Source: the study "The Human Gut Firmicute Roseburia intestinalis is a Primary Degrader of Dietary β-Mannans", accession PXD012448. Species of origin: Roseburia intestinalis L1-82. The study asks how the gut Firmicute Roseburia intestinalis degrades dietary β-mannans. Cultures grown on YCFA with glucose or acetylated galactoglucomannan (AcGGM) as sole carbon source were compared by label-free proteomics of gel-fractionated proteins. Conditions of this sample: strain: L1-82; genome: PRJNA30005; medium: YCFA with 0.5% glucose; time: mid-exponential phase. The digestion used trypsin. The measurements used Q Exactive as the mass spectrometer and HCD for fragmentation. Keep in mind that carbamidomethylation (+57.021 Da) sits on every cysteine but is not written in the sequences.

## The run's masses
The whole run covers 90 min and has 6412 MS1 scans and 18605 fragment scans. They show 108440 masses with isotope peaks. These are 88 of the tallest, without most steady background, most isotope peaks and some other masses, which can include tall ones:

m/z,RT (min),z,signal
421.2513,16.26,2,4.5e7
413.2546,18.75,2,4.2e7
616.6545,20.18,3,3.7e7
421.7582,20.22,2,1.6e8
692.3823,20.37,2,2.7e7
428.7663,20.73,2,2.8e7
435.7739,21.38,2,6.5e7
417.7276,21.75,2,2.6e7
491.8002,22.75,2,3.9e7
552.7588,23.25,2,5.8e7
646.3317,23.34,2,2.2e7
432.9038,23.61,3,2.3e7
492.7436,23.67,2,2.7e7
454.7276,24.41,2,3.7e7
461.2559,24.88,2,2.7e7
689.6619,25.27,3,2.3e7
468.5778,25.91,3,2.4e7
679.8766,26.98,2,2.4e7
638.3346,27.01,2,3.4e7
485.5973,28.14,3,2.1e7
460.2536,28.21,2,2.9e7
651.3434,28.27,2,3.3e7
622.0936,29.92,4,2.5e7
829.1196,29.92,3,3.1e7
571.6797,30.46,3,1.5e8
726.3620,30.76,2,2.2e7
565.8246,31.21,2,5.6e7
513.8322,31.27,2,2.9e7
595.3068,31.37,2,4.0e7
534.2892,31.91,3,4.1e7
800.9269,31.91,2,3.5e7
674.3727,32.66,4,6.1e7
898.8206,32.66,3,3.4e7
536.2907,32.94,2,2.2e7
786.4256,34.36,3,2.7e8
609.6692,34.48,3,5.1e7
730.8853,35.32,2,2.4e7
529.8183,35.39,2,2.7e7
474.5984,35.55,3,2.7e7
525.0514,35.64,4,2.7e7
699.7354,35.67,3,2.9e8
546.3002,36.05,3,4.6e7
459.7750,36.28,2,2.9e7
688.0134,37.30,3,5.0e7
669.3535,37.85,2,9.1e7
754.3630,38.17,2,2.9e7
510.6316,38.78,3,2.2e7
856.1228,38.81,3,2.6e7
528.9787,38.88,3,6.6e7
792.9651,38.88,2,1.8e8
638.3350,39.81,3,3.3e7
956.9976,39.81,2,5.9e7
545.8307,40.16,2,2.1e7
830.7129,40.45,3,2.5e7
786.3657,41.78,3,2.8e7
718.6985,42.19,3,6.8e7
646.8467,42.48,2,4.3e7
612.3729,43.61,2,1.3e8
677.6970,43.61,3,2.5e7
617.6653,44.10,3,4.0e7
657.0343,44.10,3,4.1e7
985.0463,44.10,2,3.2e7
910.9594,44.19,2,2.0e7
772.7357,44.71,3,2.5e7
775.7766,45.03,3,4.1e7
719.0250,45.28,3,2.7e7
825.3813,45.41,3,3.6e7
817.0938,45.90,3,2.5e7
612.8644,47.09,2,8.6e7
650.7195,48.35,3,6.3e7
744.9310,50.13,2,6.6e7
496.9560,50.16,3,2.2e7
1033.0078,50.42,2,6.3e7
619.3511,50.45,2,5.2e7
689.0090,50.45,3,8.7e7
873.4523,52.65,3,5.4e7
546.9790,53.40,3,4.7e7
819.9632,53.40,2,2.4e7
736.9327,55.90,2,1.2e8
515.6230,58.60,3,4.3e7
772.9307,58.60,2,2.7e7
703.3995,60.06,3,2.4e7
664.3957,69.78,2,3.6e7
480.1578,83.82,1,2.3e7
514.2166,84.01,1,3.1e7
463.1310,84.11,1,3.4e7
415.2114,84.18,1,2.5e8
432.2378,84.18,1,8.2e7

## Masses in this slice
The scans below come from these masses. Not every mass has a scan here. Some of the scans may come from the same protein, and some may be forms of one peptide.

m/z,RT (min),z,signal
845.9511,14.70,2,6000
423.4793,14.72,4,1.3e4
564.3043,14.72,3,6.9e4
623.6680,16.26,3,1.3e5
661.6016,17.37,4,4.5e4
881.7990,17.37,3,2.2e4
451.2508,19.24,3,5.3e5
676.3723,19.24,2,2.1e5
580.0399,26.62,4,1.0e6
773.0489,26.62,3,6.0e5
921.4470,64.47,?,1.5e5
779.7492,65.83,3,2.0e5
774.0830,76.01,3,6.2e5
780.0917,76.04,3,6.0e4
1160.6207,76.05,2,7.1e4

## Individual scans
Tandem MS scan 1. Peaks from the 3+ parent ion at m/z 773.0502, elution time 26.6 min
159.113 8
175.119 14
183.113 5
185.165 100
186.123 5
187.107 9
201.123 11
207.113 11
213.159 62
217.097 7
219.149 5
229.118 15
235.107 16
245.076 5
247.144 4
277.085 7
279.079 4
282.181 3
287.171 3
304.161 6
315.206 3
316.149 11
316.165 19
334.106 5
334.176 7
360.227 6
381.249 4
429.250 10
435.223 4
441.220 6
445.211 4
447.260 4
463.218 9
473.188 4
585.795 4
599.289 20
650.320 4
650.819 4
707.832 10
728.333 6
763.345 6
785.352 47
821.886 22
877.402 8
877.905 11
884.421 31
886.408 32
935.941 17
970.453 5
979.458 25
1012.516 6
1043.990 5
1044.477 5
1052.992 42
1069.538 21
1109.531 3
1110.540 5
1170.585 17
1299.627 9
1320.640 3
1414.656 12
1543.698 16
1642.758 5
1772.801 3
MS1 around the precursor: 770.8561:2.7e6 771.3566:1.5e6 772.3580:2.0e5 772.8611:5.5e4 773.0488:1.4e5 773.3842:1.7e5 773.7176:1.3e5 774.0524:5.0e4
Labelled peaks: 175.119 is y1 +R | 304.161 is y2 +E | 441.220 is y3 +H | 599.289 is y5 +GT | 728.333 is y6 +E | 785.352 is y7 +G | 884.421 is y8 +V | 1012.516 is y9 +K | 1069.538 is y10 +G | 1170.585 is y11 +T | 585.795 is y11++ | 1299.627 is y12 +E | 650.320 is y12++ | 1414.656 is y13 +D | 707.832 is y13++ | 1543.698 is y14 +E | 1642.758 is y15 +V | 821.886 is y15++ | 886.408 is y16++ +E | 935.941 is y17++ +V | 979.458 is y18++ +S | 1052.992 is y19++ +F | 213.159 is b2 +LV | 360.227 is b3 +F | 447.260 is b4 +S | 763.345 is y14-H2O++ | 877.402 is y16-H2O++ | 970.453 is y18-H2O++ | 1043.990 is y19-H2O++ | 1044.477 is y19-NH3++ | 429.250 is b4-H2O | 185.165 is a2 | 159.113 is internal SV-CO | 186.123 is internal GK | 187.107 is internal SV | 201.123 is internal VE-CO | 207.113 is internal FS-CO | 217.097 is internal FS-H2O | 219.149 is internal VF-CO | 229.118 is internal VE | 235.107 is internal FS | 245.076 is internal ED | 247.144 is internal VF | 287.171 is internal TGK | 316.149 is internal SVE | 316.165 is internal VFS-H2O | 334.176 is internal VFS | 463.218 is internal FSVE | 473.188 is internal EVED | 650.819 is y12++ iso1 | 877.905 is y16-H2O++ iso1
Proposed sequence: LVFSVEVEDETGKVGEGTHER (almost certain)
Protein: Fluoroacetyl-CoA thioesterase (flK, C7GFP3)

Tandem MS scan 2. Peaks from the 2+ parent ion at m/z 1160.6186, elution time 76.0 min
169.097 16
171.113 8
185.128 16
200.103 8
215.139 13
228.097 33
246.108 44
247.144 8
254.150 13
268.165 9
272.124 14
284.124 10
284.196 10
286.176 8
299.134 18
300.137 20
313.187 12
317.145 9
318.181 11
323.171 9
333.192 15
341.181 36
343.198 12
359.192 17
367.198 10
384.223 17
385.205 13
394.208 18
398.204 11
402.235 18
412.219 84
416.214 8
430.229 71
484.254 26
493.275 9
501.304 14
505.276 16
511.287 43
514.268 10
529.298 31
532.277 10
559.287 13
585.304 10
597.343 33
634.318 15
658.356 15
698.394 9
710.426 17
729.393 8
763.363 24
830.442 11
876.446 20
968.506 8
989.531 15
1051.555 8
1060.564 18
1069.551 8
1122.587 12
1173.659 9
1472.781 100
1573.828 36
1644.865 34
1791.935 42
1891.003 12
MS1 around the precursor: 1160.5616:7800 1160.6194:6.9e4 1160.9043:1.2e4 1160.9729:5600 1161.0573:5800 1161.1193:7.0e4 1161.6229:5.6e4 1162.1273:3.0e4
Labelled peaks: 333.192 is y2 +WK | 505.276 is y4 +TA | 634.318 is y5 +E | 763.363 is y6 +E | 876.446 is y7 +I | 989.531 is y8 +L | 1060.564 is y9 +A | 1173.659 is y10 +I | 1472.781 is y13 +PAM | 1573.828 is y14 +T | 1644.865 is y15 +A | 1791.935 is y16 +F | 1891.003 is y17 +V | 246.108 is b3 +SGT | 359.192 is b4 +L | 430.229 is b5 +A | 529.298 is b6 +V | 228.097 is b3-H2O | 341.181 is b4-H2O | 412.219 is b5-H2O | 511.287 is b6-H2O | 658.356 is b7-H2O | 729.393 is b8-H2O | 830.442 is b9-H2O | 402.235 is a5 | 501.304 is a6 | 169.097 is internal PA | 171.113 is internal AV | 185.128 is internal LA | 215.139 is internal TL | 247.144 is internal VF | 268.165 is internal TLA-H2O | 284.196 is internal LAV | 286.176 is internal TLA | 300.137 is internal PAM | 318.181 is internal AVF | 343.198 is internal GTLA | 597.343 is internal PAMIAL
Proposed sequence: SGTLAVFATPAMIALIEETAWK (almost certain)
Protein: Fluoroacetyl-CoA thioesterase (flK, C7GFP3)

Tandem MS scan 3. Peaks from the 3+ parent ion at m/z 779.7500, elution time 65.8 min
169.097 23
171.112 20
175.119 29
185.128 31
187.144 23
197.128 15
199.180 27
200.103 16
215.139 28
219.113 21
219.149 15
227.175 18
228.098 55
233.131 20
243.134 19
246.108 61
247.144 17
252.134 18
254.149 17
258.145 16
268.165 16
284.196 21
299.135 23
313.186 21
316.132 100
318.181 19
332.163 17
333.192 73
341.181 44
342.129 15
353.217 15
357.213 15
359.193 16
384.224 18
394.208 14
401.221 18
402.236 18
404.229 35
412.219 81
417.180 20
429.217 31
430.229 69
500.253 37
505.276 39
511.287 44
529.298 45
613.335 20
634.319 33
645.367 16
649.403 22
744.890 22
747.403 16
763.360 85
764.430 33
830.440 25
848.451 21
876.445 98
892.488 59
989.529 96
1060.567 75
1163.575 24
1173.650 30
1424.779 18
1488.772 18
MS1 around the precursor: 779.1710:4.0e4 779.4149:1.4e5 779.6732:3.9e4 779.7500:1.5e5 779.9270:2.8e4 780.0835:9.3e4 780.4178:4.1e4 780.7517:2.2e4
Labelled peaks: 333.192 is y2 +WK | 404.229 is y3 +A | 505.276 is y4 +T | 634.319 is y5 +E | 763.360 is y6 +E | 876.445 is y7 +I | 989.529 is y8 +L | 1060.567 is y9 +A | 1173.650 is y10 +I | 1488.772 is y13 +PAM[+15.9949] | 744.890 is y13++ | 246.108 is b3 +SGT | 359.193 is b4 +L | 430.229 is b5 +A | 529.298 is b6 +V | 747.403 is b8 +FA | 848.451 is b9 +T | 1163.575 is b12 +PAM[+15.9949] | 1424.779 is y13-CH4SO | 228.098 is b3-H2O | 341.181 is b4-H2O | 412.219 is b5-H2O | 511.287 is b6-H2O | 830.440 is b9-H2O | 402.236 is a5 | 169.097 is internal PA | 171.112 is internal AV | 185.128 is internal LA | 187.144 is internal TL-CO | 197.128 is internal TL-H2O | 199.180 is internal LI-CO | 215.139 is internal TL | 219.113 is internal FA | 219.149 is internal VF-CO | 227.175 is internal LI | 243.134 is internal IE | 247.144 is internal VF | 284.196 is internal LAV | 316.132 is internal PAM[+15.9949] | 318.181 is internal AVF | 332.163 is internal AM[+15.9949]I | 417.180 is internal TPAM[+15.9949] | 429.217 is internal PAM[+15.9949]I | 500.253 is internal PAM[+15.9949]IA | 613.335 is internal PAM[+15.9949]IAL
Proposed sequence: SGTLAVFATPAM[+15.9949]IALIEETAWK via the M+1 peak (almost certain)
Protein: Fluoroacetyl-CoA thioesterase (flK, C7GFP3)

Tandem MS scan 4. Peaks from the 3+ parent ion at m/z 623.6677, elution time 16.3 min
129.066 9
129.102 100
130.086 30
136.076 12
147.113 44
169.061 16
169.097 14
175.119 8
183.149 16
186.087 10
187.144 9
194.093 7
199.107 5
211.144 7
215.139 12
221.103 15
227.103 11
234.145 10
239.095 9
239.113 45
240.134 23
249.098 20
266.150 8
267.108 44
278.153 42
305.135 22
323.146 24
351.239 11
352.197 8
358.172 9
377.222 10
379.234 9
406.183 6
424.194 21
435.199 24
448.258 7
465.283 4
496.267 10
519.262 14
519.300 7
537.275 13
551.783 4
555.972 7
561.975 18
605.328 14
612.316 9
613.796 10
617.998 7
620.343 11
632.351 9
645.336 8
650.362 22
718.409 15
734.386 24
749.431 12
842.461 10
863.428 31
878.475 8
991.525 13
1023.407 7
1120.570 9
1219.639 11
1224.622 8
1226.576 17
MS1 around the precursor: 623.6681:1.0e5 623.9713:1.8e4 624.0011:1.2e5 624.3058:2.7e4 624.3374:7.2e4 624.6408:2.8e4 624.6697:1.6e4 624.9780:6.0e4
Labelled peaks: 147.113 is y1 +K | 278.153 is y2 +M | 377.222 is y3 +V | 448.258 is y4 +A | 519.300 is y5 +A | 620.343 is y6 +T | 734.386 is y7 +N | 863.428 is y8 +E | 991.525 is y9 +K | 496.267 is y9++ | 1120.570 is y10 +E | 1219.639 is y11 +V | 842.461 is y15++ | 561.975 is y15+++ | 186.087 is b2 +GQ | 323.146 is b3 +H | 424.194 is b4 +T | 537.275 is b5 +I | 650.362 is b6 +I | 749.431 is b7 +V | 878.475 is b8 +E | 129.102 is y1-H2O | 130.086 is y1-NH3 | 551.783 is y10-H2O++ | 169.061 is b2-NH3 | 305.135 is b3-H2O | 406.183 is b4-H2O | 519.262 is b5-H2O | 632.351 is b6-H2O | 617.998 is precursor-NH3+++ | 187.144 is internal TI-CO | 215.139 is internal TI | 221.103 is internal HT-H2O | 239.113 is internal HT | 352.197 is internal HTI | 358.172 is internal NTAA | 465.283 is internal HTII
Proposed sequence: GQHTIIVEKENTAAVMK (almost certain)
Protein: Fluoroacetyl-CoA thioesterase (flK, C7GFP3)

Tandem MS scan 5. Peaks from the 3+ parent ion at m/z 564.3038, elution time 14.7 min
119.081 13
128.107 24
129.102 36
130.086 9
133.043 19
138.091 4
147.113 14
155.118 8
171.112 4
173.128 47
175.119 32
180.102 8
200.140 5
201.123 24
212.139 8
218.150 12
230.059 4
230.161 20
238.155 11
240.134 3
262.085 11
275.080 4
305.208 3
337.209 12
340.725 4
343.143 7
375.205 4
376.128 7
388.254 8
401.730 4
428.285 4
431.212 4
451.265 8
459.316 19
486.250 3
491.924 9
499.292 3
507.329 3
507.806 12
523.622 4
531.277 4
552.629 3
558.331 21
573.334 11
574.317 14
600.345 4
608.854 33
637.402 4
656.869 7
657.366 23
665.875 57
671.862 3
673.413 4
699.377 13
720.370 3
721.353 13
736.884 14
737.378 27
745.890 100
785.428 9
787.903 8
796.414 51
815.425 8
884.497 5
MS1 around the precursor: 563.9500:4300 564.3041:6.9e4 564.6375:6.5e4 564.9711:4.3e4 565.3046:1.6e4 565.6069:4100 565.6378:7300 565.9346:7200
Labelled peaks: 175.119 is y1 +R | 459.316 is y3 +KR | 230.161 is y3++ | 673.413 is y5 +VD | 337.209 is y5++ | 401.730 is y6++ +E | 451.265 is y7++ +V | 507.806 is y8++ +L | 558.331 is y9++ +T | 608.854 is y10++ +T | 665.875 is y11++ +N | 745.890 is y12++ +C | 796.414 is y13++ +T | 531.277 is y13+++ | 201.123 is b2 +VT | 785.428 is y6-NH3 | 884.497 is y7-NH3 | 499.292 is y8-NH3++ | 600.345 is y10-NH3++ | 656.869 is y11-H2O++ | 657.366 is y11-NH3++ | 736.884 is y12-H2O++ | 737.378 is y12-NH3++ | 787.903 is y13-NH3++ | 343.143 is b3-H2O | 173.128 is a2 | 262.085 is internal TC | 275.080 is internal CN | 376.128 is internal TCN | 133.043 is imm(C(cam))
Proposed sequence: VTCNTTLVEVDKRR (almost certain)
Protein: Fluoroacetyl-CoA thioesterase (flK, C7GFP3)

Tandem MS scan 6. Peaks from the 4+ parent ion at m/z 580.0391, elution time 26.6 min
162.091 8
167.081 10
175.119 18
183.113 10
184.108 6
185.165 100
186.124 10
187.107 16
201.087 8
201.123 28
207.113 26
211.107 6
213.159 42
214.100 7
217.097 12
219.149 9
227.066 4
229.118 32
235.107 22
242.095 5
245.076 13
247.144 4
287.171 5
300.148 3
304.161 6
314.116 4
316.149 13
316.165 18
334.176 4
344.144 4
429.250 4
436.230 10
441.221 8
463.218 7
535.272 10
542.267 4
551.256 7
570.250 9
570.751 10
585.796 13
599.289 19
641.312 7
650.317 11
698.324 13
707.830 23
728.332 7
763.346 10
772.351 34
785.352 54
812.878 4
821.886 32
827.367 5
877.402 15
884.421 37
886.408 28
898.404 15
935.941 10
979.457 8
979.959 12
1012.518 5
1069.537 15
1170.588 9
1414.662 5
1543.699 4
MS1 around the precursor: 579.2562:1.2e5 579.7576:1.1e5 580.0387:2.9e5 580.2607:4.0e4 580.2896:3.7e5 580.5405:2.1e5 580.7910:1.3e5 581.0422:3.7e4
Same neutral mass as scan 1, in a different charge state and at about the same time. Shared peaks include scan 1's y12++, y13, y13++, y14, y15++, y16++, y17++ and y18++.
Labelled peaks: 175.119 is y1 +R | 304.161 is y2 +E | 441.221 is y3 +H | 542.267 is y4 +T | 599.289 is y5 +G | 300.148 is y5++ | 728.332 is y6 +E | 785.352 is y7 +G | 884.421 is y8 +V | 1012.518 is y9 +K | 1069.537 is y10 +G | 535.272 is y10++ | 1170.588 is y11 +T | 585.796 is y11++ | 650.317 is y12++ +E | 1414.662 is y13 +D | 707.830 is y13++ | 1543.699 is y14 +E | 772.351 is y14++ | 821.886 is y15++ +V | 886.408 is y16++ +E | 935.941 is y17++ +V | 979.457 is y18++ +S | 213.159 is b2 +LV | 641.312 is y12-H2O++ | 763.346 is y14-H2O++ | 812.878 is y15-H2O++ | 877.402 is y16-H2O++ | 429.250 is b4-H2O | 185.165 is a2 | 186.124 is internal GK | 187.107 is internal SV | 201.123 is internal VE-CO | 207.113 is internal FS-CO | 211.107 is internal VE-H2O | 217.097 is internal FS-H2O | 219.149 is internal VF-CO | 227.066 is internal ED-H2O | 229.118 is internal VE | 235.107 is internal FS | 245.076 is internal ED | 247.144 is internal VF | 287.171 is internal TGK | 316.149 is internal SVE | 316.165 is internal VFS-H2O | 334.176 is internal VFS | 344.144 is internal VED | 463.218 is internal FSVE | 979.959 is y18++ iso1
Proposed sequence: LVFSVEVEDETGKVGEGTHER (almost certain)
Protein: Fluoroacetyl-CoA thioesterase (flK, C7GFP3)

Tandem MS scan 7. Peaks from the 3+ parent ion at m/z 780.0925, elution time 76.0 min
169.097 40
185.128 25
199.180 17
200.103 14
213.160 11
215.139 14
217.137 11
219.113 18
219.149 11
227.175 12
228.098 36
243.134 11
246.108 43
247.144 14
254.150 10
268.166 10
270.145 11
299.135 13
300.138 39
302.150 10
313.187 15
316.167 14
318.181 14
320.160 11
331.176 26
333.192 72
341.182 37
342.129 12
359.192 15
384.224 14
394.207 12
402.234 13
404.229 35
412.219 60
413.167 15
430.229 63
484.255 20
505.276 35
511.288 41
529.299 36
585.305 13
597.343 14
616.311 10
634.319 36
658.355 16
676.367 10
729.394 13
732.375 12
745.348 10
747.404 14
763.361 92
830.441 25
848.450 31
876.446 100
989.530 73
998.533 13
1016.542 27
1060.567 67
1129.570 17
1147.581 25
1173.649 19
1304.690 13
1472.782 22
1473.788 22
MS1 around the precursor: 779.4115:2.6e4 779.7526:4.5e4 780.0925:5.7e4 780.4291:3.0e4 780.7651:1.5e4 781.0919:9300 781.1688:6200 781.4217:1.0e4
Labelled peaks: 333.192 is y2 +WK | 404.229 is y3 +A | 505.276 is y4 +T | 634.319 is y5 +E | 763.361 is y6 +E | 876.446 is y7 +I | 989.530 is y8 +L | 1060.567 is y9 +A | 1173.649 is y10 +I | 246.108 is b3 +SGT | 359.192 is b4 +L | 430.229 is b5 +A | 529.299 is b6 +V | 676.367 is b7 +F | 747.404 is b8 +A | 848.450 is b9 +T | 1016.542 is b11 +PA | 316.167 is y2-NH3 | 616.311 is y5-H2O | 745.348 is y6-H2O | 228.098 is b3-H2O | 341.182 is b4-H2O | 412.219 is b5-H2O | 511.288 is b6-H2O | 658.355 is b7-H2O | 729.394 is b8-H2O | 830.441 is b9-H2O | 998.533 is b11-H2O | 402.234 is a5 | 169.097 is internal PA | 185.128 is internal LA | 199.180 is internal LI-CO | 215.139 is internal TL | 219.113 is internal FA | 219.149 is internal VF-CO | 227.175 is internal LI | 243.134 is internal IE | 247.144 is internal VF | 270.145 is internal ATP | 302.150 is internal FAT-H2O | 318.181 is internal AVF | 320.160 is internal FAT
Proposed sequence: SGTLAVFATPAM[+15.9949]IALIEETAWK via the M+2 peak (highly likely)
Protein: Fluoroacetyl-CoA thioesterase (flK, C7GFP3)

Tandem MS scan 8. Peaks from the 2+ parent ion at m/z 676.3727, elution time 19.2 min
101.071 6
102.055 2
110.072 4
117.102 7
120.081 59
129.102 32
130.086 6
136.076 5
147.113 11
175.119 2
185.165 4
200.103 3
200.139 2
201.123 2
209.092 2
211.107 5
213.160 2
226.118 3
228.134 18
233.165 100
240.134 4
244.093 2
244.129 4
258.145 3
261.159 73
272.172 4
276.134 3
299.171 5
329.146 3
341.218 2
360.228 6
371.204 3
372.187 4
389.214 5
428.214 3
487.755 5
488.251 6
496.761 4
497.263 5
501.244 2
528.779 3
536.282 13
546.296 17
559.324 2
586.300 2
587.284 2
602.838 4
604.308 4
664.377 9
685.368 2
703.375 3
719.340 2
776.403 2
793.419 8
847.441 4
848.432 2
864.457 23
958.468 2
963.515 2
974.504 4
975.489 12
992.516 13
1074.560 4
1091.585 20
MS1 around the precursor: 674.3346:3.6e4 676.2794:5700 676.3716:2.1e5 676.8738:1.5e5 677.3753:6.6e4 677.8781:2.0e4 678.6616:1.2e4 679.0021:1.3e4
Labelled peaks: 147.113 is y1 +K | 389.214 is y3 +QN | 536.282 is y4 +F | 664.377 is y5 +K | 793.419 is y6 +E | 864.457 is y7 +A | 992.516 is y8 +Q | 496.761 is y8++ | 602.838 is y10++ +IV | 261.159 is b2 +FI | 360.228 is b3 +V | 559.324 is b5 +QA | 1091.585 is b9 | 546.296 is b9++ | 129.102 is y1-H2O | 130.086 is y1-NH3 | 244.129 is y2-NH3 | 371.204 is y3-H2O | 372.187 is y3-NH3 | 974.504 is y8-H2O | 975.489 is y8-NH3 | 487.755 is y8-H2O++ | 488.251 is y8-NH3++ | 1074.560 is b9-NH3 | 233.165 is a2 | 185.165 is internal IV-CO | 200.103 is internal QA | 200.139 is internal VQ-CO | 213.160 is internal IV | 228.134 is internal VQ | 240.134 is internal EK-H2O | 258.145 is internal EK | 276.134 is internal FQ | 299.171 is internal VQA | 329.146 is internal QAE | 341.218 is internal IVQ | 428.214 is internal VQAE | 101.071 is imm(Q) | 102.055 is imm(E) | 120.081 is imm(F) | 497.263 is y8++ iso1
Proposed sequence: FIVQAEKFQNK (almost certain)
Protein: Fluoroacetyl-CoA thioesterase (flK, C7GFP3)

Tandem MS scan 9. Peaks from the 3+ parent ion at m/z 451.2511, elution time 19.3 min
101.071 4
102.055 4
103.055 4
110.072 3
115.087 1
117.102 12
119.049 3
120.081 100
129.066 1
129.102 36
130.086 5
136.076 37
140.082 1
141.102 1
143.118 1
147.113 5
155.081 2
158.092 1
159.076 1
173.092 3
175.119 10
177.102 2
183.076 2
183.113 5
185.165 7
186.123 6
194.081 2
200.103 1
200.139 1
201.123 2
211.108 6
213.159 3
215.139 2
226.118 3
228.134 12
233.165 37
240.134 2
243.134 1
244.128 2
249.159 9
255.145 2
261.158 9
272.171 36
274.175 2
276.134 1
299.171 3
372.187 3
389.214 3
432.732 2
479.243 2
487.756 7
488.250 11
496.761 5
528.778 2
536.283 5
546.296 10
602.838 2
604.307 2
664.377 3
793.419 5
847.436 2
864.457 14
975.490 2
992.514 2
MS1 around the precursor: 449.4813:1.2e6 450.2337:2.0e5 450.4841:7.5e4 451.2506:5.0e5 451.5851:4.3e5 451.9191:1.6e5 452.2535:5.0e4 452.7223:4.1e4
Same neutral mass as scan 8, at another charge and at about the same time. Shared peaks include scan 8's y3, y4, y5, y6, y7, y8, y8++ and y10++.
Labelled peaks: 147.113 is y1 +K | 389.214 is y3 +QN | 536.283 is y4 +F | 664.377 is y5 +K | 793.419 is y6 +E | 864.457 is y7 +A | 432.732 is y7++ | 992.514 is y8 +Q | 496.761 is y8++ | 602.838 is y10++ +IV | 261.158 is b2 +FI | 546.296 is b9++ | 129.102 is y1-H2O | 130.086 is y1-NH3 | 244.128 is y2-NH3 | 372.187 is y3-NH3 | 847.436 is y7-NH3 | 975.490 is y8-NH3 | 487.756 is y8-H2O++ | 488.250 is y8-NH3++ | 233.165 is a2 | 185.165 is internal IV-CO | 200.103 is internal QA | 200.139 is internal VQ-CO | 213.159 is internal IV | 228.134 is internal VQ | 276.134 is internal FQ | 299.171 is internal VQA | 101.071 is imm(Q) | 102.055 is imm(E) | 120.081 is imm(F)
Proposed sequence: FIVQAEKFQNK (almost certain)
Protein: Fluoroacetyl-CoA thioesterase (flK, C7GFP3)

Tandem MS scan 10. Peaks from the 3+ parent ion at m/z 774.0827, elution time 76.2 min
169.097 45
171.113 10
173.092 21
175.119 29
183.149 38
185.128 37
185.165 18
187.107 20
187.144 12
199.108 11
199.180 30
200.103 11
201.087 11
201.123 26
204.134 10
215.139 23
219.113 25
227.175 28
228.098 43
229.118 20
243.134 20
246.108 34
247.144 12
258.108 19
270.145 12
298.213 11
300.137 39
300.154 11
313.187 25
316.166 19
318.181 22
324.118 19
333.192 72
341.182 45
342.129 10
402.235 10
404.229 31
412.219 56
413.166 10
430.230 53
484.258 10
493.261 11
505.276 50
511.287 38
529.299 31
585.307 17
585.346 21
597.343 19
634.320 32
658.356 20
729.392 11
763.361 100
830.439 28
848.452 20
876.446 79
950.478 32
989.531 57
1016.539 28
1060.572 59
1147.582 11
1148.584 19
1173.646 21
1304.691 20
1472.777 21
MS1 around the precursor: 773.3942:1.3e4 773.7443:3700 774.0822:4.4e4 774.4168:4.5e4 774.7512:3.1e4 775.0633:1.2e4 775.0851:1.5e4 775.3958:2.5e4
The same neutral mass as scan 2, at another charge and at about the same time. The peaks in common include that scan's y4, y5, y6, y7, y8, y9, y10 and y13.
Labelled peaks: 333.192 is y2 +WK | 404.229 is y3 +A | 505.276 is y4 +T | 634.320 is y5 +E | 763.361 is y6 +E | 876.446 is y7 +I | 989.531 is y8 +L | 1060.572 is y9 +A | 1173.646 is y10 +I | 1304.691 is y11 +M | 1472.777 is y13 +PA | 246.108 is b3 +SGT | 430.230 is b5 +LA | 529.299 is b6 +V | 848.452 is b9 +FAT | 1016.539 is b11 +PA | 1147.582 is b12 +M | 316.166 is y2-NH3 | 228.098 is b3-H2O | 341.182 is b4-H2O | 412.219 is b5-H2O | 511.287 is b6-H2O | 658.356 is b7-H2O | 729.392 is b8-H2O | 830.439 is b9-H2O | 402.235 is a5 | 169.097 is internal PA | 171.113 is internal AV | 173.092 is internal AT | 185.128 is internal LA | 187.144 is internal TL-CO | 199.108 is internal TP | 199.180 is internal LI-CO | 215.139 is internal TL | 219.113 is internal FA | 227.175 is internal LI | 243.134 is internal IE | 247.144 is internal VF | 270.145 is internal ATP | 298.213 is internal IAL | 300.137 is internal PAM | 318.181 is internal AVF | 484.258 is internal PAMIA | 597.343 is internal PAMIAL
Proposed sequence: SGTLAVFATPAMIALIEETAWK (almost certain)
Protein: Fluoroacetyl-CoA thioesterase (flK, C7GFP3)

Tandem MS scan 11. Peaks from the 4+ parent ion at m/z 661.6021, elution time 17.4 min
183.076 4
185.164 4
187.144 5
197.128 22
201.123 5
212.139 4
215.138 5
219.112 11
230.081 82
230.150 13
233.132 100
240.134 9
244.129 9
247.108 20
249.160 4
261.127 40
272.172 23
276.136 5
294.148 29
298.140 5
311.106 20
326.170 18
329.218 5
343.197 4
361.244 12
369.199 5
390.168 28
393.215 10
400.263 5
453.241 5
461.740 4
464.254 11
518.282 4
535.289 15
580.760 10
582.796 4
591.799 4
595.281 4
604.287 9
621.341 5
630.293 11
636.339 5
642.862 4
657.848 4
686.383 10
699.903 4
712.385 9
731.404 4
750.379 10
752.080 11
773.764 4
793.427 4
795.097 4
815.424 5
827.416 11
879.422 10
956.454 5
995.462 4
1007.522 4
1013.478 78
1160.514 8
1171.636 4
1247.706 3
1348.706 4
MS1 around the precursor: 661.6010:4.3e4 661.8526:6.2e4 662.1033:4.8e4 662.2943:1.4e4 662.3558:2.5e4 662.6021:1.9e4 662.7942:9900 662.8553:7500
Labelled peaks: 294.148 is y2 +M[+15.9949]K | 393.215 is y3 +V | 464.254 is y4 +A | 535.289 is y5 +A | 636.339 is y6 +T | 750.379 is y7 +N | 879.422 is y8 +E | 1007.522 is y9 +K | 1348.706 is y12 +IVE | 731.404 is y13++ +I | 752.080 is y21+++ | 795.097 is y22+++ +E | 261.127 is b2 +M[+15.9949]L | 390.168 is b3 +E | 591.799 is b11++ | 230.150 is y2-CH4SO | 276.136 is y2-H2O | 329.218 is y3-CH4SO | 686.383 is y7-CH4SO | 815.424 is y8-CH4SO | 1171.636 is y11-CH4SO | 197.128 is b2-CH4SO | 326.170 is b3-CH4SO | 582.796 is b11-H2O++ | 233.132 is a2 | 244.129 is internal TAA | 343.197 is internal TAAV
Proposed sequence: M[+15.9949]LEAGIKGQHTIIVEKENTAAVM[+15.9949]K (almost certain)
Protein: Fluoroacetyl-CoA thioesterase (flK, C7GFP3)

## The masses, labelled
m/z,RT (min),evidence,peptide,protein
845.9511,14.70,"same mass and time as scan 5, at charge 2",VTCNTTLVEVDKRR,flK
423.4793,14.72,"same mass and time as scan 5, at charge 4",VTCNTTLVEVDKRR,flK
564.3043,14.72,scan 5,VTCNTTLVEVDKRR,flK
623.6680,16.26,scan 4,GQHTIIVEKENTAAVMK,flK
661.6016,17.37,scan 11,M[+15.9949]LEAGIKGQHTIIVEKENTAAVM[+15.9949]K,flK
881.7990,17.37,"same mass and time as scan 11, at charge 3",M[+15.9949]LEAGIKGQHTIIVEKENTAAVM[+15.9949]K,flK
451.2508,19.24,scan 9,FIVQAEKFQNK,flK
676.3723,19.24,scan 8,FIVQAEKFQNK,flK
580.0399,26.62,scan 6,LVFSVEVEDETGKVGEGTHER,flK
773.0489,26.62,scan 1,LVFSVEVEDETGKVGEGTHER,flK
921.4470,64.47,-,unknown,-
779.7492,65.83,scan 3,SGTLAVFATPAM[+15.9949]IALIEETAWK via the M+1 peak,flK
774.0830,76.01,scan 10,SGTLAVFATPAMIALIEETAWK,flK
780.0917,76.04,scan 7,SGTLAVFATPAM[+15.9949]IALIEETAWK via the M+2 peak,flK
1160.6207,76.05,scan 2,SGTLAVFATPAMIALIEETAWK,flK

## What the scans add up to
- Scans 1, 2, 3, 4, 5, 6, 7, 8, 9, 10 and 11: 6 peptides of Fluoroacetyl-CoA thioesterase (flK, C7GFP3). These scans cover residues 1-46 and 77-122 of its 129 residues.